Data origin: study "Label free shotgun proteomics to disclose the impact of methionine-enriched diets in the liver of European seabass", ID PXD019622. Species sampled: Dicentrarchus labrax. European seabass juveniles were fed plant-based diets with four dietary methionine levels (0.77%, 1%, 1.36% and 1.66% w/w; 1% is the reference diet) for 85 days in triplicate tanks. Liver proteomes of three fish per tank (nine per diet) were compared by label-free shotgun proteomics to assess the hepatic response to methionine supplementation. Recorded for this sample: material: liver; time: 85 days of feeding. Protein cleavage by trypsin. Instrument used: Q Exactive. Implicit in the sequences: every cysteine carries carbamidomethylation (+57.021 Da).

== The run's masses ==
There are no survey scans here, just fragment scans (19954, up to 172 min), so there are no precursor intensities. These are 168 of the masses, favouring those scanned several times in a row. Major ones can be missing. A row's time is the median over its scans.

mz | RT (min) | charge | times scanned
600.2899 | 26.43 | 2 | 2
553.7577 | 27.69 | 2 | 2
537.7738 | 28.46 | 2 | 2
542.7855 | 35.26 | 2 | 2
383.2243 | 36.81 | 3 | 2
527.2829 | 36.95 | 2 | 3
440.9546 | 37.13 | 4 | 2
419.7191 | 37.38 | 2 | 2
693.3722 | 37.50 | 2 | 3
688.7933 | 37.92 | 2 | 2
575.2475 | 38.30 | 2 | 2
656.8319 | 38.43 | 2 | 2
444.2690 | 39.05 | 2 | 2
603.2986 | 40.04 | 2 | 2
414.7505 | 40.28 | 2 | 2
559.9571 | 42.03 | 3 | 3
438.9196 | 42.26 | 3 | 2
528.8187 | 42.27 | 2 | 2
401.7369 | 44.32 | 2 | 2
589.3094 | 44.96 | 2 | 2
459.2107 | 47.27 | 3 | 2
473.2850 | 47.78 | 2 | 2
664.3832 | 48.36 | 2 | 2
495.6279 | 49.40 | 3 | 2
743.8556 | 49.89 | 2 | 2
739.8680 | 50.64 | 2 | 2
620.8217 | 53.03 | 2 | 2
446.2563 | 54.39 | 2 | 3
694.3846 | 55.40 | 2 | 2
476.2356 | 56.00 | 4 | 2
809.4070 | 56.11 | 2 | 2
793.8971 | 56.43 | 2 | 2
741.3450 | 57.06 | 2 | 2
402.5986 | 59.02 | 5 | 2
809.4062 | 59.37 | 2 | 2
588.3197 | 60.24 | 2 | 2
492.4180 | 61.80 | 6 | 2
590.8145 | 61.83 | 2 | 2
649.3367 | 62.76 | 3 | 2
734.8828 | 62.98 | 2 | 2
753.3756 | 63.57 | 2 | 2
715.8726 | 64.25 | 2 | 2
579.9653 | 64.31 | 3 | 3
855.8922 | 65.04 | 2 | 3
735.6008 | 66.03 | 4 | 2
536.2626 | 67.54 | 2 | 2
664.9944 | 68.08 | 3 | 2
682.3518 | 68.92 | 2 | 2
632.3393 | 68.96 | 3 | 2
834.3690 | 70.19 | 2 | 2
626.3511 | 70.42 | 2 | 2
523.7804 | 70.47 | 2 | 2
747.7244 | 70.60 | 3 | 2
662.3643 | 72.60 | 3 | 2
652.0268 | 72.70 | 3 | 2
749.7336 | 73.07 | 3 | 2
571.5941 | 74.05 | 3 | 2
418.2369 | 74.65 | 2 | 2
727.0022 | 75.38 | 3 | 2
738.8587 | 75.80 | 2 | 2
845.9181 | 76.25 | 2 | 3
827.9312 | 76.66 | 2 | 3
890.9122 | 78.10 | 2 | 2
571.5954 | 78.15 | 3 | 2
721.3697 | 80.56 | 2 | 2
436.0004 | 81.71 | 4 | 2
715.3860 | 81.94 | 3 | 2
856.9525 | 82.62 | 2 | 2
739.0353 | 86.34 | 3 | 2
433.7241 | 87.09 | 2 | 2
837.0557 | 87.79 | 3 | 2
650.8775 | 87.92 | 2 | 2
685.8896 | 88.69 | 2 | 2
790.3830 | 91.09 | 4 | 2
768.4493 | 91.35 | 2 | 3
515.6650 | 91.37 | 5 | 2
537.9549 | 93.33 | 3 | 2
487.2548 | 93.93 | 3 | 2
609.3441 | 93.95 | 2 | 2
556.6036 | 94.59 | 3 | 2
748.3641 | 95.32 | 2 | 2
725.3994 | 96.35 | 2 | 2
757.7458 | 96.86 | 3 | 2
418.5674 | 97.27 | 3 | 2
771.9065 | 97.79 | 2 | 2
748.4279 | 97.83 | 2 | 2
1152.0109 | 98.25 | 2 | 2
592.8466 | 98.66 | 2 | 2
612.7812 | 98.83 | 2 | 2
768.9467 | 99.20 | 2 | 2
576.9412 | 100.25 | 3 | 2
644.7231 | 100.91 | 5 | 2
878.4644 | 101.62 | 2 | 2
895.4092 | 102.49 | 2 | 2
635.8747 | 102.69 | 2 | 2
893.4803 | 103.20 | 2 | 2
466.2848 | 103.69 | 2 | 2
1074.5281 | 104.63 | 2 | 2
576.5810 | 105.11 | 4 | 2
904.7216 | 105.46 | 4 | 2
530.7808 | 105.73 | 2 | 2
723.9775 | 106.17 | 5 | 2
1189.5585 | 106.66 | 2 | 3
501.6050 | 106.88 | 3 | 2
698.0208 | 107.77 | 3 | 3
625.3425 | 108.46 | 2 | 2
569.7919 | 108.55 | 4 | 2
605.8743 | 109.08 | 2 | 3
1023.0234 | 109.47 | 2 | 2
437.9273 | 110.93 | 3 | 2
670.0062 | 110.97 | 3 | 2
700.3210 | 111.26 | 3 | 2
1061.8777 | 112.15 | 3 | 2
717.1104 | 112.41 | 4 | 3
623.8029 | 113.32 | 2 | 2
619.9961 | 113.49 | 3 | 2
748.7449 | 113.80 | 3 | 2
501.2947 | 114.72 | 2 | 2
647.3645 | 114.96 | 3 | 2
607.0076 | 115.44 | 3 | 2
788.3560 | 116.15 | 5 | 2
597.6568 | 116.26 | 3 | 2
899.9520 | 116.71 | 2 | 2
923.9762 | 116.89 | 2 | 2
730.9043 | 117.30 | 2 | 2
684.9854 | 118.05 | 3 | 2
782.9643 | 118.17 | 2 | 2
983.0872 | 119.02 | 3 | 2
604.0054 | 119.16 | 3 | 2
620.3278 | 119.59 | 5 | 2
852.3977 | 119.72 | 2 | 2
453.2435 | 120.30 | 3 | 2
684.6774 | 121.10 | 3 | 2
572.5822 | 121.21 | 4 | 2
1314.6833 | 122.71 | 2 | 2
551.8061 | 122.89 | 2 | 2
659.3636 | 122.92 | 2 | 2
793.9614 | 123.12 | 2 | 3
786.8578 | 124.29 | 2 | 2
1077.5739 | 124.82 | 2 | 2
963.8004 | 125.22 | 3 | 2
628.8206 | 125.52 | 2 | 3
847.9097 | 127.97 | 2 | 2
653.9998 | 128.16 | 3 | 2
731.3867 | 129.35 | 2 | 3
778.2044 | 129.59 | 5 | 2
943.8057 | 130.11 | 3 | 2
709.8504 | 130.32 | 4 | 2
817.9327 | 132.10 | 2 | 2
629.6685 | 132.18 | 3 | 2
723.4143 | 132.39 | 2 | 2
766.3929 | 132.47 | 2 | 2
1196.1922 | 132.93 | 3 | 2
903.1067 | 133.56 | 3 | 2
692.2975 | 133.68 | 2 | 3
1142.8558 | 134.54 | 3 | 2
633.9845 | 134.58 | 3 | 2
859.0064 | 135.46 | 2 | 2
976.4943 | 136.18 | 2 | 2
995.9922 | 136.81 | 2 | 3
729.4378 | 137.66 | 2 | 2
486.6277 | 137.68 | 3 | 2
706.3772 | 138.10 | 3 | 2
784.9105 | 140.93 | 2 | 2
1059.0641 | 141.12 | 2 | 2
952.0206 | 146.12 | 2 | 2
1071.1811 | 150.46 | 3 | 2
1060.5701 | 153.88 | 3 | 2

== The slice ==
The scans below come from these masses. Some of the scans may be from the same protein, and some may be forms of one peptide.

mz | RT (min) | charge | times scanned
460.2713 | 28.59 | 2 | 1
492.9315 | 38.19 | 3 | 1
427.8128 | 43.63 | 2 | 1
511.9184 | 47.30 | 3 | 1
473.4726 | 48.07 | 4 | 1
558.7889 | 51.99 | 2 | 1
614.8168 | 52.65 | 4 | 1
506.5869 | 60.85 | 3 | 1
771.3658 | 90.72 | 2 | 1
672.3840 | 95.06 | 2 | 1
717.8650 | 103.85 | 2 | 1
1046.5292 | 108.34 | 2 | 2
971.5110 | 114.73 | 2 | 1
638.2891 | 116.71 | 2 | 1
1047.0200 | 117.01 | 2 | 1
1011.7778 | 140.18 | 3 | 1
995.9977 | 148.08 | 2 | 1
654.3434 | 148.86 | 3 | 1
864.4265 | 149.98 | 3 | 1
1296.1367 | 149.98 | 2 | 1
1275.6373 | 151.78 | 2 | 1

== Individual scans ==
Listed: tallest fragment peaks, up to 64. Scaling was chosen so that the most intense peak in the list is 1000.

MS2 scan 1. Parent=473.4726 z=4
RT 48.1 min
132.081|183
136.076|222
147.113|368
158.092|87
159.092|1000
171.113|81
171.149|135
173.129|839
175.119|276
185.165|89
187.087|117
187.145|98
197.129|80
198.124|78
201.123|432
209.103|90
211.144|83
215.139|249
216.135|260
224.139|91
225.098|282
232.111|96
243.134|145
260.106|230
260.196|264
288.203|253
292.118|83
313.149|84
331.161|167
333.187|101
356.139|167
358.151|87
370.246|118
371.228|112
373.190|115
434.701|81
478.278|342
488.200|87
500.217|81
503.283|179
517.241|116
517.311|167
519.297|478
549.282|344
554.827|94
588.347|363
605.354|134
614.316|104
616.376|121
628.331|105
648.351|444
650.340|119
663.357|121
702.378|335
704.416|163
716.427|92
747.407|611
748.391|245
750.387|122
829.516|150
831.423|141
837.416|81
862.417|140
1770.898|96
Peptide matches:
- MSHSNAWSKDPMMQLK | probable, 90%
Fragment annotation:
m/z 159.092: immonium W
m/z 519.297: y4
m/z 147.113: y1
m/z 260.196: y2
m/z 356.139: b3
m/z 331.161: int SKD
m/z 862.417: y7
m/z 650.340: y5
m/z 370.246: y3-H2O
m/z 517.241: int WSKD
m/z 373.190: int MQL
m/z 371.228: y3-NH3
m/z 488.200: int PMMQ
m/z 313.149: int SKD-H2O

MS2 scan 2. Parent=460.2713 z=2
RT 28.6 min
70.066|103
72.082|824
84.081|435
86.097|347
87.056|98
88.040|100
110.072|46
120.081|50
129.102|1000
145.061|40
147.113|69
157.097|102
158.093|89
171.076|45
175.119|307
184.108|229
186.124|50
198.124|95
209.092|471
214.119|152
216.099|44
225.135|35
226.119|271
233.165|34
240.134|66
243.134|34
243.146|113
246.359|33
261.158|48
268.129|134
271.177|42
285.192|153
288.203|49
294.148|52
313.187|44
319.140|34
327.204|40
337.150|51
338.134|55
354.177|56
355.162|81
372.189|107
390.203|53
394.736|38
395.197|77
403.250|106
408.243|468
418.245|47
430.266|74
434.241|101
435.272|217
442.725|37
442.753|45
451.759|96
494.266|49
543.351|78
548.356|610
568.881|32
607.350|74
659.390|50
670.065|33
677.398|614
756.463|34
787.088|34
Peptide matches:
- NKEIFLR | probable, 95%
Fragment annotation:
m/z 677.398: y5
m/z 548.356: y4
m/z 84.081: immonium K-NH3
m/z 86.097: immonium L/I
m/z 175.119: y1
m/z 226.119: b2-NH3
m/z 435.272: y3
m/z 243.146: b2
m/z 372.189: b3
m/z 403.250: y6 2+
m/z 87.056: a1
m/z 451.759: parent-NH3 2+
m/z 158.093: y1-NH3
m/z 355.162: b3-NH3
m/z 354.177: b3-H2O
m/z 390.203: int EIF
m/z 659.390: y5-H2O
m/z 120.081: immonium F
m/z 288.203: y2
m/z 418.245: y3-NH3
m/z 271.177: y2-NH3
m/z 394.736: y6-NH3 2+
m/z 225.135: b2-H2O

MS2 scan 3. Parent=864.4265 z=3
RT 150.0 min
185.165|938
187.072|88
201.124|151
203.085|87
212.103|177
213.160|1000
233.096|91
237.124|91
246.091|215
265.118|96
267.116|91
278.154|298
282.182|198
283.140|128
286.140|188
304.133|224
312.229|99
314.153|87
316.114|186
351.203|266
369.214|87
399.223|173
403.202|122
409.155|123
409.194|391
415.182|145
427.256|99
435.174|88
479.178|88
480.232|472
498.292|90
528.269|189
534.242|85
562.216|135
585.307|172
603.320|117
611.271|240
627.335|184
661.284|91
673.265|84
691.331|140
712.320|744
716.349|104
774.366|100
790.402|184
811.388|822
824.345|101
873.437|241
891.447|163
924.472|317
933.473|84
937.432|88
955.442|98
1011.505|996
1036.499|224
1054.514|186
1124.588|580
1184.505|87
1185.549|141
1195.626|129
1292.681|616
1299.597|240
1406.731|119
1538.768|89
Peptide matches:
- VLVDAEYTYMNPALSLVTMAMMK | secure, 99%
Fragment annotation:
m/z 213.160: b2
m/z 1011.505: y9
m/z 185.165: a2
m/z 811.388: y7
m/z 712.320: y6
m/z 1292.681: y12
m/z 1124.588: y10
m/z 480.232: y4
m/z 409.194: y3
m/z 924.472: y8
m/z 278.154: y2
m/z 873.437: b8-H2O
m/z 611.271: y5
m/z 1299.597: b11
m/z 1036.499: b9-H2O
m/z 304.133: int TMA
m/z 246.091: int MN
m/z 282.182: int PAL
m/z 286.140: int VDA
m/z 1054.514: b9
m/z 316.114: int DAE
m/z 790.402: b7
m/z 627.335: b6
m/z 212.103: int NP
m/z 399.223: int LVDA
m/z 891.447: b8
m/z 201.124: int LS
m/z 415.182: int VDAE
m/z 1185.549: b10
m/z 1195.626: y11
m/z 283.140: int NPA
m/z 409.155: int YMN
m/z 403.202: int VTMA
m/z 1406.731: y13
m/z 312.229: b3
m/z 427.256: b4
m/z 265.118: int YT
m/z 233.096: int TM
m/z 237.124: int YT-CO
m/z 498.292: b5
m/z 435.174: int TMAM
m/z 187.072: int DA
m/z 479.178: int DAEY
m/z 203.085: int MA
m/z 369.214: int PALS

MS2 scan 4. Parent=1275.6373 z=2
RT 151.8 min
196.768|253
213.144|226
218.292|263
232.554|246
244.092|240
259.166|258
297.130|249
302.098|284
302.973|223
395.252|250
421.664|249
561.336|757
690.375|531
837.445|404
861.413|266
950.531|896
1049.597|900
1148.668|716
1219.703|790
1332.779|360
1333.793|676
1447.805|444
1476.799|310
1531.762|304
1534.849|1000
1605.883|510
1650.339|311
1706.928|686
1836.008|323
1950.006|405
Peptide matches:
- VNADAEDQTASDLAVVLFETATLR at M+1 | uncertain, 60%
- VN(deam)ADAEDQTASDLAVVLFETATLR | outside chance, 35%
Fragment annotation for the leading candidate:
m/z 1534.849: y14
m/z 1049.597: y9
m/z 950.531: y8
m/z 1219.703: y11
m/z 561.336: y5
m/z 1148.668: y10
m/z 1706.928: y16
m/z 1333.793: y12 iso1
m/z 690.375: y6
m/z 1605.883: y15
m/z 1447.805: y13
m/z 1950.006: y18
m/z 837.445: y7
m/z 1332.779: y12
m/z 244.092: int DQ

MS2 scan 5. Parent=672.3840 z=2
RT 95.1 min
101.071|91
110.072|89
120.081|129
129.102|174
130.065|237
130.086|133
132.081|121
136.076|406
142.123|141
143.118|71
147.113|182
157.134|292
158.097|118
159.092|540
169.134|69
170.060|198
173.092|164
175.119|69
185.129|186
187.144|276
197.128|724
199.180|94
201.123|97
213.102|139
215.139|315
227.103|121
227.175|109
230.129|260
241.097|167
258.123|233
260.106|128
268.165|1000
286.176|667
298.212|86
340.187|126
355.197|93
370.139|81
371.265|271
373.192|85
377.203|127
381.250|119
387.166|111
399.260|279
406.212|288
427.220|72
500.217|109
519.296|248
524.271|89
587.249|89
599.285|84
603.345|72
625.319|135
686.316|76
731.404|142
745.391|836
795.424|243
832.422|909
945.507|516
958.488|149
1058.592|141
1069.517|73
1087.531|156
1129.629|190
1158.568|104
Peptide matches:
- ITALLSPELCVK | secure, 99%
Fragment annotation:
m/z 268.165: b3-H2O
m/z 832.422: y7
m/z 745.391: y6
m/z 197.128: b2-H2O
m/z 286.176: b3
m/z 945.507: y8
m/z 215.139: b2
m/z 157.134: int AL-CO
m/z 406.212: y3
m/z 399.260: b4
m/z 187.144: a2
m/z 371.265: a4
m/z 519.296: y4
m/z 1129.629: y10
m/z 185.129: int AL
m/z 147.113: y1
m/z 129.102: y1-H2O
m/z 173.092: int TA
m/z 1058.592: y9
m/z 130.086: y1-NH3
m/z 260.106: int CV
m/z 340.187: int PEL
m/z 227.103: int PE
m/z 381.250: b4-H2O
m/z 227.175: int LL
m/z 500.217: int PELC
m/z 201.123: int LS
m/z 199.180: int LL-CO
m/z 298.212: int ALL
m/z 373.192: int LCV
m/z 599.285: int PELCV
m/z 427.220: int LSPE
Probable co-eluting peptide: WAEYGLTFTEK/2 at m/z 672.83, with b2 258.123, y3 377.203, b3 387.166, y4 524.271, y5 625.319, y7 795.424, y8 958.488, y9 1087.531, y10 1158.568

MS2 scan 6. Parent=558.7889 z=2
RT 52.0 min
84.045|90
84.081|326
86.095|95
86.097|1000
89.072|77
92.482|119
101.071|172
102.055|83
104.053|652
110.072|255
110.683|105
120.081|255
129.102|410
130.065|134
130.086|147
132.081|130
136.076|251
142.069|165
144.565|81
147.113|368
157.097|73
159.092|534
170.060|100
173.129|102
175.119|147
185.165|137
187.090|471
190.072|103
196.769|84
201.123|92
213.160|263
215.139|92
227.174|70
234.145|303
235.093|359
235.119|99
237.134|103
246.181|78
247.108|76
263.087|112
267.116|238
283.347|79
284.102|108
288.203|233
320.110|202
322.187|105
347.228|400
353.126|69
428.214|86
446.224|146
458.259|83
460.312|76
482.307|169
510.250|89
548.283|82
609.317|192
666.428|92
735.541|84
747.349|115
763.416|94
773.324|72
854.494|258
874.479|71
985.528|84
Peptide matches:
- MMGMAIHVVK | secure, 99%
Fragment annotation:
m/z 86.097: immonium L/I
m/z 104.053: immonium M
m/z 129.102: y1-H2O
m/z 147.113: y1
m/z 235.093: a2
m/z 84.081: immonium K-NH3
m/z 854.494: y8
m/z 110.072: immonium H
m/z 320.110: b3
m/z 482.307: y4
m/z 130.086: y1-NH3
m/z 263.087: b2
m/z 322.187: int AIH
m/z 666.428: y6
m/z 985.528: y9
m/z 246.181: y2

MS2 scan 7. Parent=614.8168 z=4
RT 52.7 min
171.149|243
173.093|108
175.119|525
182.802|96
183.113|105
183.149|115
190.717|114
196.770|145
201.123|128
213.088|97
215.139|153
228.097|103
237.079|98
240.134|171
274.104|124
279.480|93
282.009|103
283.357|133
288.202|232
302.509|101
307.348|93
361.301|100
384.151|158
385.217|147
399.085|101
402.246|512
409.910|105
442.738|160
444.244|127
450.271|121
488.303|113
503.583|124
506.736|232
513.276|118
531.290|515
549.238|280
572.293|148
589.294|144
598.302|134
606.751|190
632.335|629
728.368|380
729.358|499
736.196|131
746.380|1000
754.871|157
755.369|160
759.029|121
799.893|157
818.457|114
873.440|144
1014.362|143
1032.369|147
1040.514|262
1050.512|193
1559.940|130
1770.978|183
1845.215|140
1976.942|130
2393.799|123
Peptide matches:
- DGTQKPLYHHFTTAINTENIR | probable, 90%
Fragment annotation:
m/z 746.380: y6
m/z 632.335: y5
m/z 175.119: y1
m/z 531.290: y4
m/z 402.246: y3
m/z 729.358: y6-NH3
m/z 728.368: y6-H2O
m/z 1040.514: b9
m/z 288.202: y2
m/z 755.369: b13-H2O 2+ iso1
m/z 384.151: b4-H2O
m/z 754.871: b13-H2O 2+
m/z 385.217: y3-NH3
m/z 589.294: b10 2+
m/z 274.104: b3
m/z 513.276: y4-H2O
m/z 173.093: int TA

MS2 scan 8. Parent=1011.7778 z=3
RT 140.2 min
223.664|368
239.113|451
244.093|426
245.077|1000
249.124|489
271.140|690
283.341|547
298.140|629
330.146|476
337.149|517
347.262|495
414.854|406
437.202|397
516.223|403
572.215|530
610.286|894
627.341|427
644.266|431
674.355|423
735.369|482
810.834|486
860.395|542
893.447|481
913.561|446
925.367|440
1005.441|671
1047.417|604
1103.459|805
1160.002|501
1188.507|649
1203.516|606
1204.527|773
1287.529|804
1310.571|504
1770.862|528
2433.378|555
Peptide matches:
- EDVGNLSLLQDNDFADFGMDDREMMR | probable, 90%
Fragment annotation:
m/z 245.077: b2
m/z 610.286: b6-H2O
m/z 1103.459: y18 2+
m/z 1287.529: y10
m/z 271.140: int VGN
m/z 1203.516: y20 2+
m/z 1160.002: y19 2+
m/z 810.834: y13 2+
m/z 925.367: y15 2+
m/z 644.266: y10 2+
m/z 437.202: y3

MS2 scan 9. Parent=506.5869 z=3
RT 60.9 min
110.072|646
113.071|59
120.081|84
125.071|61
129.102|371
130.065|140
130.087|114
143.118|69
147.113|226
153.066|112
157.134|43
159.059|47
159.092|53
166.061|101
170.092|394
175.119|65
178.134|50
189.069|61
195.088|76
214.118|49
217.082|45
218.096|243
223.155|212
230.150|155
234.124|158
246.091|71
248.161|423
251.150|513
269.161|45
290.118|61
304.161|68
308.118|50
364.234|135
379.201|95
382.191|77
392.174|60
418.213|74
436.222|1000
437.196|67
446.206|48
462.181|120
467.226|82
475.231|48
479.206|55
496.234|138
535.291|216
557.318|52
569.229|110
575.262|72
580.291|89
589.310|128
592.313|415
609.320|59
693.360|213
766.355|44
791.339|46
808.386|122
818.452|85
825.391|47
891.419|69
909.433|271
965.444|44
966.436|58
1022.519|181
Peptide matches:
- NMLHITDTGVGMTK | secure, 99%
Fragment annotation:
m/z 436.222: y4
m/z 110.072: immonium H
m/z 251.150: int LH
m/z 248.161: y2
m/z 592.313: y6
m/z 129.102: y1-H2O
m/z 909.433: y9
m/z 218.096: a2
m/z 147.113: y1
m/z 535.291: y5
m/z 693.360: y7
m/z 223.155: int LH-CO
m/z 1022.519: y10
m/z 230.150: y2-H2O
m/z 496.234: b4
m/z 364.234: int LHI
m/z 808.386: y8
m/z 130.087: y1-NH3
m/z 379.201: y3
m/z 580.291: y11 2+
m/z 467.226: int HITD
m/z 382.191: int MLH
m/z 418.213: y4-H2O
m/z 246.091: b2
m/z 891.419: y9-H2O
m/z 189.069: int GM
m/z 290.118: int GMT
m/z 609.320: b5
m/z 966.436: b9-NH3
m/z 479.206: b4-NH3
m/z 214.118: int GVG
m/z 825.391: b7
m/z 217.082: int TD
m/z 965.444: b9-H2O

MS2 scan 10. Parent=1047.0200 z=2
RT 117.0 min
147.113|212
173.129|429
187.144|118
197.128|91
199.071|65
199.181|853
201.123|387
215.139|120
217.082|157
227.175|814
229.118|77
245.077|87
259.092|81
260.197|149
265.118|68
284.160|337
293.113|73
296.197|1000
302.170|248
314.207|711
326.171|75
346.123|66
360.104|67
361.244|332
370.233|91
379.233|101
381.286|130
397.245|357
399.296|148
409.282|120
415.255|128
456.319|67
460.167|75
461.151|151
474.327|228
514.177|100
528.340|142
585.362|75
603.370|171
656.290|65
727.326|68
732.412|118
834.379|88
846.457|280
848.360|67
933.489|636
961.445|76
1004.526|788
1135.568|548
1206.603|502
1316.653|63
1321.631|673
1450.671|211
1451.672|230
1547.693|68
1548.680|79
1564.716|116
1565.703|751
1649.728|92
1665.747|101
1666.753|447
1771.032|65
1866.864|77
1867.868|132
Peptide matches:
- LLSLTN(deam)EDAMASNEELTIK | probable, 95%
Fragment annotation:
m/z 296.197: b3-H2O
m/z 199.181: a2
m/z 227.175: b2
m/z 1004.526: y9
m/z 1565.703: y14
m/z 314.207: b3
m/z 1321.631: y12
m/z 933.489: y8
m/z 1135.568: y10
m/z 1206.603: y11
m/z 1666.753: y15
m/z 173.129: int LS-CO
m/z 201.123: int LS
m/z 284.160: int SLT-H2O
m/z 361.244: y3
m/z 846.457: y7
m/z 302.170: int SLT
m/z 1451.672: y13 iso1
m/z 474.327: y4
m/z 147.113: y1
m/z 1450.671: y13
m/z 603.370: y5
m/z 217.082: int TN(deam)
m/z 461.151: int TN(deam)ED
m/z 260.197: y2
m/z 528.340: b5
m/z 1867.868: y17 iso1
m/z 415.255: int LSLT
m/z 215.139: int LT
m/z 409.282: b4-H2O
m/z 187.144: int LT-CO
m/z 732.412: y6
m/z 1649.728: y15-NH3
m/z 197.128: int LT-H2O
m/z 245.077: int N(deam)E
m/z 259.092: int EE
m/z 1548.680: y14-NH3
m/z 1866.864: y17
m/z 585.362: y5-H2O
m/z 460.167: int SNEE
m/z 1547.693: y14-H2O
m/z 360.104: int N(deam)ED
m/z 456.319: y4-H2O
m/z 346.123: int TN(deam)E
m/z 199.071: int TN(deam)-H2O

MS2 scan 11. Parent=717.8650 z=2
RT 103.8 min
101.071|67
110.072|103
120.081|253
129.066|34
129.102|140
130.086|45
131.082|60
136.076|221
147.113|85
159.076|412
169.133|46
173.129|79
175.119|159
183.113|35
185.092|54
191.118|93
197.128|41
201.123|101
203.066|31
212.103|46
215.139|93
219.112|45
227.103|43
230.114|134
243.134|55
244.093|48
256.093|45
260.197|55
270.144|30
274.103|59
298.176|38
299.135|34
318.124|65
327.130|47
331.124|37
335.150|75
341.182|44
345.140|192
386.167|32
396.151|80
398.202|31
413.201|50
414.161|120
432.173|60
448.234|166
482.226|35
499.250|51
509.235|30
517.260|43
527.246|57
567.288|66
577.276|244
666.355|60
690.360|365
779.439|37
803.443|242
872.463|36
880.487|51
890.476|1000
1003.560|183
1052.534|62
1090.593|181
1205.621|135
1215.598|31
Peptide matches:
- TGADSISLLELCR | secure, 99%
Fragment annotation:
m/z 890.476: y7
m/z 159.076: b2
m/z 690.360: y5
m/z 577.276: y4
m/z 803.443: y6
m/z 345.140: b4
m/z 1003.560: y8
m/z 1090.593: y9
m/z 448.234: y3
m/z 175.119: y1
m/z 1205.621: y10
m/z 230.114: b3
m/z 414.161: b5-H2O
m/z 201.123: int SI
m/z 215.139: int LE-CO
m/z 173.129: int SI-CO
m/z 335.150: y2
m/z 101.071: int GA-CO
m/z 318.124: y2-NH3
m/z 131.082: a2
m/z 432.173: b5
m/z 274.103: int ADS
m/z 527.246: b6-H2O
m/z 243.134: int LE
m/z 244.093: int GAD
m/z 327.130: b4-H2O
m/z 212.103: b3-H2O
m/z 256.093: int ADS-H2O
m/z 331.124: int GADS
m/z 872.463: y7-H2O
m/z 183.113: int SI-H2O
m/z 129.066: int GA
m/z 203.066: int DS

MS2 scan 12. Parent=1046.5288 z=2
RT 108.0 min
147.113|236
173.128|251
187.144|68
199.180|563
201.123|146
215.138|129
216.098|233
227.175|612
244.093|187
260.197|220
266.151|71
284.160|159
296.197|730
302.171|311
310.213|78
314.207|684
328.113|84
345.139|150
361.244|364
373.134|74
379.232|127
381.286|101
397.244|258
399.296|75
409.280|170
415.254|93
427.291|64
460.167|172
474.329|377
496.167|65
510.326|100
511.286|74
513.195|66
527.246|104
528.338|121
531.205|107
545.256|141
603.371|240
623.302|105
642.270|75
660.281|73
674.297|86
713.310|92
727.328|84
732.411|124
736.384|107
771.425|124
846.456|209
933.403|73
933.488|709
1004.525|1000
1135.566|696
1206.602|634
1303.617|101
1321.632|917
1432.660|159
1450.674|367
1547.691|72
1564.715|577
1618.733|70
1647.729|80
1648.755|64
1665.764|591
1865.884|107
Compared with scan 10, this peptide measures about 0.98 Da lighter. Recurring here: scan 10's y6, y7, y8, y9, y10, y11, y12 and y13. Moved by the same mass: scan 10's y14 to 1564.715, y15 to 1665.764, y17 to 1865.884.
Peptide matches:
- LLSLTNEDAMASNEELTIK | secure, 99%
Fragment annotation:
m/z 1004.525: y9
m/z 1321.632: y12
m/z 296.197: b3-H2O
m/z 933.488: y8
m/z 1135.566: y10
m/z 314.207: b3
m/z 1206.602: y11
m/z 227.175: b2
m/z 1665.764: y15
m/z 1564.715: y14
m/z 199.180: a2
m/z 474.329: y4
m/z 1450.674: y13
m/z 361.244: y3
m/z 302.171: int SLT
m/z 173.128: int LS-CO
m/z 603.371: y5
m/z 147.113: y1
m/z 216.098: int TN
m/z 260.197: y2
m/z 846.456: y7
m/z 244.093: int NE
m/z 460.167: int TNED
m/z 409.280: b4-H2O
m/z 1432.660: y13-H2O
m/z 284.160: int SLT-H2O
m/z 345.139: int TNE
m/z 201.123: int LS
m/z 215.138: int LT
m/z 732.411: y6
m/z 771.425: b7
m/z 528.338: b5
m/z 1865.884: y17
m/z 1303.617: y12-H2O
m/z 510.326: b5-H2O
m/z 415.254: int LSLT
m/z 399.296: a4
m/z 373.134: int NEE
m/z 1547.691: y14-NH3
m/z 1618.733: b15
m/z 187.144: int LT-CO
m/z 427.291: b4

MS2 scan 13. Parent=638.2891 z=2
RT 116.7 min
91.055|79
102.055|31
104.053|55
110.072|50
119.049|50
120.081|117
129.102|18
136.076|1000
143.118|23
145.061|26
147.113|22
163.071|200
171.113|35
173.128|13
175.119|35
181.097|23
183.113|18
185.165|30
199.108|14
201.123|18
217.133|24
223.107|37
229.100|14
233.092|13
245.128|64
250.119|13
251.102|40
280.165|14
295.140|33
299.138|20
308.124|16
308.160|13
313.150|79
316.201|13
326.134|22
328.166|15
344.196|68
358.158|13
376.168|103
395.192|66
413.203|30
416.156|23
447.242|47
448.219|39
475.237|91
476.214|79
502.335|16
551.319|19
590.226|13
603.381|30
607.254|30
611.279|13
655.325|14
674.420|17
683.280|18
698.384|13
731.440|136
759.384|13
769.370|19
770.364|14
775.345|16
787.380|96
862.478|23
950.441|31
Peptide matches:
- MPFVPTNYYSG | secure, 99%
Fragment annotation:
m/z 136.076: immonium Y
m/z 163.071: y2
m/z 120.081: immonium F
m/z 376.168: b3
m/z 787.380: b7
m/z 475.237: b4
m/z 476.214: int PTNY
m/z 313.150: int PTN
m/z 344.196: int PFV
m/z 245.128: int PF
m/z 104.053: immonium M
m/z 447.242: a4
m/z 251.102: int YS
m/z 223.107: int YS-CO
m/z 171.113: int PT-CO
m/z 295.140: int PTN-H2O
m/z 950.441: b8
m/z 145.061: y2-H2O
m/z 217.133: int PF-CO
m/z 181.097: int PT-H2O
m/z 326.134: y3
m/z 769.370: b7-H2O
m/z 308.124: y3-H2O
m/z 199.108: int PT
m/z 655.325: b6-H2O
m/z 229.100: b2
m/z 358.158: b3-H2O
m/z 759.384: a7
m/z 233.092: int YS-H2O

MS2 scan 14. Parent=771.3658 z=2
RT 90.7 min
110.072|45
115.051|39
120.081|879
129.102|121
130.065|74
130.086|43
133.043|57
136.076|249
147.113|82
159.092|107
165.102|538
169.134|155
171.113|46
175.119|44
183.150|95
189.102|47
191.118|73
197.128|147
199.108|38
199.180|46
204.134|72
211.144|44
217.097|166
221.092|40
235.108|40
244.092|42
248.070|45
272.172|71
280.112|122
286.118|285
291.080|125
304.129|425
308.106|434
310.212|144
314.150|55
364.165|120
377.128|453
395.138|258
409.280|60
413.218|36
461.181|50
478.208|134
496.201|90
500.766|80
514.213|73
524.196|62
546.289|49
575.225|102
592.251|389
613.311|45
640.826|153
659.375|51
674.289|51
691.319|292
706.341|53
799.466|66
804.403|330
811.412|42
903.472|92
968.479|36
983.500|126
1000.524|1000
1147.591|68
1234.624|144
Peptide matches:
- FCSFPVLVNNCGK | secure, 99%
Fragment annotation:
m/z 1000.524: y9
m/z 120.081: immonium F
m/z 377.128: b3-H2O
m/z 308.106: b2
m/z 592.251: y5
m/z 804.403: y7
m/z 691.319: y6
m/z 395.138: b3
m/z 217.097: int SF-H2O
m/z 169.134: int PV-CO
m/z 197.128: int PV
m/z 1234.624: y11
m/z 310.212: int PVL
m/z 478.208: y4
m/z 983.500: y9-NH3
m/z 280.112: a2
m/z 129.102: y1-H2O
m/z 364.165: y3
m/z 575.225: y5-NH3
m/z 903.472: y8
m/z 147.113: y1
m/z 500.766: y9 2+
m/z 204.134: y2
m/z 1147.591: y10
m/z 524.196: b4-H2O
m/z 409.280: int PVLV
m/z 133.043: immonium C(cam)
m/z 674.289: y6-NH3
m/z 461.181: y4-NH3
m/z 248.070: int CS
m/z 130.086: y1-NH3
m/z 235.108: int SF

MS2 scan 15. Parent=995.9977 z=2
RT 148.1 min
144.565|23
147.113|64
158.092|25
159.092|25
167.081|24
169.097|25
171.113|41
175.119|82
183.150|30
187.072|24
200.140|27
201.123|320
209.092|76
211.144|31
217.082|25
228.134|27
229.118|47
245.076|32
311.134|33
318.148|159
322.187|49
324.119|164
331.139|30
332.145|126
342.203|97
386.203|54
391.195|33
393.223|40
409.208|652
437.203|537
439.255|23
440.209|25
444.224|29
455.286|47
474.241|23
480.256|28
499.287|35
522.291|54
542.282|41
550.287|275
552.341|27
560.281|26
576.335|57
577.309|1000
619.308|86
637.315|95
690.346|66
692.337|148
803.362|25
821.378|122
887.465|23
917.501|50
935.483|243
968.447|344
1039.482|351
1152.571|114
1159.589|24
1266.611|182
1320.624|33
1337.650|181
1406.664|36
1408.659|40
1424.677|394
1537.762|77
Peptide matches:
- QPDILSANLAFEDPSAFR | secure, 99%
Fragment annotation:
m/z 577.309: y5
m/z 437.203: b4-NH3
m/z 1424.677: y13
m/z 1039.482: y9
m/z 968.447: y8
m/z 201.123: int LS
m/z 550.287: b5-NH3
m/z 935.483: b9-NH3
m/z 1266.611: y11
m/z 1337.650: y12
m/z 324.119: b3-NH3
m/z 692.337: y6
m/z 821.378: y7
m/z 1152.571: y10
m/z 342.203: int DIL
m/z 637.315: b6-NH3
m/z 175.119: y1
m/z 1537.762: y14
m/z 209.092: b2-NH3
m/z 386.203: int LSAN
m/z 322.187: y2
m/z 229.118: int DI
m/z 393.223: y3
m/z 1406.664: y13-H2O
m/z 1320.624: y12-NH3
m/z 245.076: int ED
m/z 480.256: y4
m/z 228.134: int NL
m/z 200.140: int NL-CO
m/z 560.281: y5-NH3
m/z 803.362: y7-H2O
m/z 158.092: y1-NH3
m/z 217.082: int ED-CO
m/z 439.255: int PDIL

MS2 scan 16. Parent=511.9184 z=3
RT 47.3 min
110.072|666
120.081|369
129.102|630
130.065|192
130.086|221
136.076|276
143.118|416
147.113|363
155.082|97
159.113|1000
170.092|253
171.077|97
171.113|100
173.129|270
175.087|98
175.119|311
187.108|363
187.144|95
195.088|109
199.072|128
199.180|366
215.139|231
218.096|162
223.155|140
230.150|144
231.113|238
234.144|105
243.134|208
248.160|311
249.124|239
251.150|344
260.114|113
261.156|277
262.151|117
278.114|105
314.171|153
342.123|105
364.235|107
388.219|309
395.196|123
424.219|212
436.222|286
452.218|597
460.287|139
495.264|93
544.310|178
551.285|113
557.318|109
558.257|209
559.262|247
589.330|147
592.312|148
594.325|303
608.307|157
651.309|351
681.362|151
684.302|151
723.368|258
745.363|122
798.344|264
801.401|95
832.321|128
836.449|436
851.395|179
Against scan 9, this peptide measures about 15.99 Da heavier. Recurring here: that scan's y1 and y2. Moved by the same mass: scan 9's y3 to 395.196, y4 to 452.218, y5 to 551.285, y6 to 608.307.
Peptide matches:
- NMLHITDTGVGM(ox)TK | probable, 90%
Fragment annotation:
m/z 110.072: immonium H
m/z 129.102: y1-H2O
m/z 452.218: y4
m/z 147.113: y1
m/z 248.160: y2
m/z 388.219: y4-CH4SO
m/z 130.086: y1-NH3
m/z 544.310: y6-CH4SO
m/z 218.096: a2
m/z 608.307: y6
m/z 230.150: y2-H2O
m/z 395.196: y3
m/z 551.285: y5
Probable co-eluting peptide: SVIEAVYNK/2 at m/z 511.78, with b2 187.108, y2 261.156, y3 424.219, y5 594.325, y6 723.368, y7 836.449

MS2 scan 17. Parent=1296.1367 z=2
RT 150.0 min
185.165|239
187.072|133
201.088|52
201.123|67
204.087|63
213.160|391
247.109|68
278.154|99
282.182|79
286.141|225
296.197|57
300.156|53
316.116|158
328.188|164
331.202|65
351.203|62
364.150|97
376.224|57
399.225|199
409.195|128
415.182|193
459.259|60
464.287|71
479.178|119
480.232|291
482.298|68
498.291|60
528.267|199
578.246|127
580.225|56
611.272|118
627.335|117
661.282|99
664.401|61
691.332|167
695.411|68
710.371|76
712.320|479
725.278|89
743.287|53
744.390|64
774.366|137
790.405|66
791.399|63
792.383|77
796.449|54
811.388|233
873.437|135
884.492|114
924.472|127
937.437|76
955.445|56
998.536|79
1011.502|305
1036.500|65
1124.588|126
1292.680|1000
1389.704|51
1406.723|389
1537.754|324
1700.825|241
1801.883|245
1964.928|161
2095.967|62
The same neutral mass as scan 3, in a different charge state and at about the same time. Shared peaks include that scan's y5, y6, y7, y8, y9, y10, y12 and y13.
Peptide matches:
- VLVDAEYTYMNPALSLVTMAMMK | secure, 99%
Fragment annotation:
m/z 1292.680: y12
m/z 712.320: y6
m/z 213.160: b2
m/z 1406.723: y13
m/z 1537.754: y14
m/z 1011.502: y9
m/z 480.232: y4
m/z 1801.883: y16
m/z 1700.825: y15
m/z 185.165: a2
m/z 811.388: y7
m/z 286.141: int VDA
m/z 399.225: int LVDA
m/z 415.182: int VDAE
m/z 328.188: int LVD
m/z 1964.928: y17
m/z 316.116: int DAE
m/z 873.437: b8-H2O
m/z 187.072: int DA
m/z 409.195: y3
m/z 924.472: y8
m/z 1124.588: y10
m/z 479.178: int DAEY
m/z 611.272: y5
m/z 627.335: b6
m/z 278.154: y2
m/z 364.150: int AEY
m/z 282.182: int PAL
m/z 482.298: int PALSL
m/z 201.123: int LS
m/z 790.405: b7
m/z 1036.500: b9-H2O
m/z 498.291: b5
m/z 201.088: int AE
m/z 1389.704: y13-NH3

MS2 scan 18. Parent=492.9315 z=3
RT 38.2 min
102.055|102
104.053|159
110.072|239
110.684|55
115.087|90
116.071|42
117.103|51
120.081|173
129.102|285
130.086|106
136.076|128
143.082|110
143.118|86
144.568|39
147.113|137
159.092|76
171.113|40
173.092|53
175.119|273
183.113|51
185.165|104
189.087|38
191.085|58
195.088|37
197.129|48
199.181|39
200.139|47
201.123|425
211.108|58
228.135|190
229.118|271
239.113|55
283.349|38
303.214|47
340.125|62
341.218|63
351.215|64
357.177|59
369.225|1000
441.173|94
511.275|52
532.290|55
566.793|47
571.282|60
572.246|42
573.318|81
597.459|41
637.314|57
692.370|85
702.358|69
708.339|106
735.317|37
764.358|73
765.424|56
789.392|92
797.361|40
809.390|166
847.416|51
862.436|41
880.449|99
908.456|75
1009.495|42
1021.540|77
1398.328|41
Peptide matches:
- VEVQLVTHSDPPR | secure, 99%
Fragment annotation:
m/z 369.225: y3
m/z 201.123: a2
m/z 175.119: y1
m/z 229.118: b2
m/z 110.072: immonium H
m/z 228.135: int VQ
m/z 809.390: y7
m/z 708.339: y6
m/z 102.055: immonium E
m/z 441.173: int THSD
m/z 1021.540: y9
m/z 908.456: y8
m/z 351.215: y3-H2O
m/z 341.218: int VQL
m/z 340.125: int HSD
m/z 571.282: y5
m/z 357.177: int EVQ
m/z 211.108: b2-H2O
m/z 239.113: int TH
m/z 511.275: y9 2+
m/z 566.793: y10-NH3 2+
m/z 200.139: int VQ-CO

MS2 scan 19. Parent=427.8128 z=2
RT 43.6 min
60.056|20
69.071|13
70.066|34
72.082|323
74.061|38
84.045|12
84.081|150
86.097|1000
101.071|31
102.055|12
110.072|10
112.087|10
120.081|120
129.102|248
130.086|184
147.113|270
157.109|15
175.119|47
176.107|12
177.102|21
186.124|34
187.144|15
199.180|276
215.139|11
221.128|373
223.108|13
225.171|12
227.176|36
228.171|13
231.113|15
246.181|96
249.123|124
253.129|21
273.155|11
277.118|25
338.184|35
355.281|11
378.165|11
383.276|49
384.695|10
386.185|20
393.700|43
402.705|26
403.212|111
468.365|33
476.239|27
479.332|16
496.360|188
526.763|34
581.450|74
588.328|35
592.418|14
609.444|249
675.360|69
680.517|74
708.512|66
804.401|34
Peptide matches:
- LLRILVK | outside chance, 30%
- LLRLLVK | outside chance, 30%
- IIRLLVK | outside chance, 30%
Fragment annotation for the leading candidate:
m/z 86.097: immonium L/I
m/z 72.082: immonium V
m/z 199.180: a2
m/z 147.113: y1
m/z 609.444: b5
m/z 129.102: y1-H2O
m/z 496.360: b4
m/z 130.086: y1-NH3
m/z 84.081: immonium K-NH3
m/z 246.181: y2
m/z 680.517: a6
m/z 581.450: a5
m/z 708.512: b6
m/z 383.276: b3
m/z 227.176: b2
m/z 468.365: a4
m/z 479.332: b4-NH3
m/z 592.418: b5-NH3
m/z 228.171: y2-H2O
m/z 355.281: a3
m/z 112.087: immonium R-NH3

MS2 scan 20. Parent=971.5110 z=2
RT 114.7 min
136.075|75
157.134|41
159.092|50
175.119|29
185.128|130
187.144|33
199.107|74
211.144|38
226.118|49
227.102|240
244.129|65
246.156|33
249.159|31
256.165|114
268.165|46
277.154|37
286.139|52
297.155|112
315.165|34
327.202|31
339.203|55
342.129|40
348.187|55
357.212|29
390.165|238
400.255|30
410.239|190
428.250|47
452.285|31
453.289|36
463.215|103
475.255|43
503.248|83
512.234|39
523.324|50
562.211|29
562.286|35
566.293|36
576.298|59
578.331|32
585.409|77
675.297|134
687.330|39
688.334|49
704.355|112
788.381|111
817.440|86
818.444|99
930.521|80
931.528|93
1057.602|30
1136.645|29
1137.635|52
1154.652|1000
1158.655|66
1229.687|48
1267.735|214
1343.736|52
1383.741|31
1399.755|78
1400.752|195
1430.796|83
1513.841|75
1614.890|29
Peptide matches:
- LGDPEYLPTQQDILLAR | probable, 90%
Fragment annotation:
m/z 1154.652: y10
m/z 390.165: int PEY
m/z 1267.735: y11
m/z 675.297: b6
m/z 788.381: b7
m/z 503.248: int PEYL
m/z 1430.796: y12
m/z 585.409: y5
m/z 136.075: immonium Y
m/z 286.139: b3
m/z 1137.635: y10-NH3
m/z 475.255: int YLPT
m/z 342.129: int DPE
m/z 512.234: b5
m/z 246.156: y2
m/z 1057.602: y9
m/z 175.119: y1
m/z 1136.645: y10-H2O
Probable co-eluting peptide: IAAATIGNANILLQIDNSK/2 at m/z 970.54, with b2 185.128, b3 256.165, b4 327.202, y3 348.187, b5 428.250, y4 463.215, y5 576.298, y6 704.355, y7 817.440, y8 930.521, y13 1399.755

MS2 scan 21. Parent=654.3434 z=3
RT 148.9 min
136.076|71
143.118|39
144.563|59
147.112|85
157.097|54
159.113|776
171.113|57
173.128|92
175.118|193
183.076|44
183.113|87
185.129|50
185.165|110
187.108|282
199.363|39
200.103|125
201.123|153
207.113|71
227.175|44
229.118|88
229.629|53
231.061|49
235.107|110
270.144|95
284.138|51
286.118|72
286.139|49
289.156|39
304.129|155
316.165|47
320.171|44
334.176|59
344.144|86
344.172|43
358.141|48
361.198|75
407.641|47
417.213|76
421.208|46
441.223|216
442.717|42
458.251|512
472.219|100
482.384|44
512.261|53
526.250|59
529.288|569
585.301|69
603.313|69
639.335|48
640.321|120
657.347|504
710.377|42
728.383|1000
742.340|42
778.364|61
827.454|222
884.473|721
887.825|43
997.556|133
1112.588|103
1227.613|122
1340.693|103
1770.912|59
Peptide matches:
- SVFSSILDDLGVAQAPWR | secure, 99%
Fragment annotation:
m/z 728.383: y6
m/z 159.113: a2
m/z 884.473: y8
m/z 529.288: y4
m/z 458.251: y3
m/z 657.347: y5
m/z 187.108: b2
m/z 827.454: y7
m/z 441.223: y3-NH3
m/z 175.118: y1
m/z 201.123: int SI
m/z 997.556: y9
m/z 200.103: int AQ
m/z 1227.613: y11
m/z 640.321: y5-NH3
m/z 235.107: int FS
m/z 1340.693: y12
m/z 1112.588: y10
m/z 173.128: int SI-CO
m/z 229.118: int LD
m/z 183.113: int SI-H2O
m/z 344.144: int LDD
m/z 361.198: y2
m/z 207.113: int FS-CO
m/z 603.313: b6-H2O
m/z 334.176: b3
m/z 171.113: int LG
m/z 157.097: int GV
m/z 229.629: y3 2+
m/z 512.261: y4-NH3
m/z 284.138: int PW
m/z 231.061: int DD
m/z 286.139: int DLG
m/z 316.165: b3-H2O
m/z 421.208: b4
m/z 227.175: int IL
m/z 344.172: y2-NH3
m/z 143.118: int LG-CO

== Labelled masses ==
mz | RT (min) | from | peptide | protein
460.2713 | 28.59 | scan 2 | NKEIFLR | Endoplasmin (A0A8C4HS86)
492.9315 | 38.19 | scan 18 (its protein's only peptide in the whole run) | VEVQLVTHSDPPR | nfkb2 (rests on one peptide)
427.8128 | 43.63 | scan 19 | LLRILVK (I or L uncertain) | cps1
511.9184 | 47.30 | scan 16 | NMLHITDTGVGM(ox)TK | Endoplasmin (A0A8C4HS86)
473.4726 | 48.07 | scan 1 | MSHSNAWSKDPMMQLK | PRODH2
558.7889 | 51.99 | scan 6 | MMGMAIHVVK | slc25a10b
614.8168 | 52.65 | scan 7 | DGTQKPLYHHFTTAINTENIR | GNA13
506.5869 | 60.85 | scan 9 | NMLHITDTGVGMTK | Endoplasmin (A0A8C4HS86)
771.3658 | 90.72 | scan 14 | FCSFPVLVNNCGK | PRODH2
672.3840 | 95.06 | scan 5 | ITALLSPELCVK | PRODH2
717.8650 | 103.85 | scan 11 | TGADSISLLELCR | Double-strand-break repair protein rad21 homolog (A0A8C4I684)
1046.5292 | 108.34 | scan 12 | LLSLTNEDAMASNEELTIK | Endoplasmin (A0A8C4HS86)
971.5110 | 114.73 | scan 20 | LGDPEYLPTQQDILLAR | GNA13
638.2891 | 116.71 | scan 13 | MPFVPTNYYSG | amt
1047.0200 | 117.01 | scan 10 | LLSLTN(deam)EDAMASNEELTIK | Endoplasmin (A0A8C4HS86)
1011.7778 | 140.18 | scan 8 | EDVGNLSLLQDNDFADFGMDDREMMR | Double-strand-break repair protein rad21 homolog (A0A8C4I684)
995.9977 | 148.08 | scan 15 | QPDILSANLAFEDPSAFR | PRODH2
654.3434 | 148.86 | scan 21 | SVFSSILDDLGVAQAPWR | cps1
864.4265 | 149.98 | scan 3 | VLVDAEYTYMNPALSLVTMAMMK | PRODH2
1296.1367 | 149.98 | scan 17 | VLVDAEYTYMNPALSLVTMAMMK | PRODH2
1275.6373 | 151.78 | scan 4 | VNADAEDQTASDLAVVLFETATLR at M+1 (uncertain) | Endoplasmin (A0A8C4HS86)

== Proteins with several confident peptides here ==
- Scans 1, 3, 5, 14, 15 and 17: 5 peptides of Proline dehydrogenase (PRODH2, E6ZH40). These scans cover residues 32-49, 65-77, 158-185 and 242-264 of its 462 residues.
- Scans 2, 4, 9, 10, 12 and 16: 4 peptides of Endoplasmin (A0A8C4HS86). These scans cover residues 96-102, 117-135, 143-156 and 704-727 of its 801 residues.
- Scans 7 and 20: 2 peptides of G protein subunit alpha 13 (GNA13, E6ZHU5). These scans cover residues 184-200 and 336-356 of its 377 residues.
- Scans 8 and 11: 2 peptides of Double-strand-break repair protein rad21 homolog (LOC127367119, A0A8C4I684). These scans cover residues 147-172 and 581-593 of its 638 residues.
- Scans 19 and 21: 2 peptides of Carbamoyl-phosphate synthase [ammonia], mitochondrial (cps1, A0A8C4GJF9). These scans cover residues 255-261 and 1115-1132 of its 1526 residues.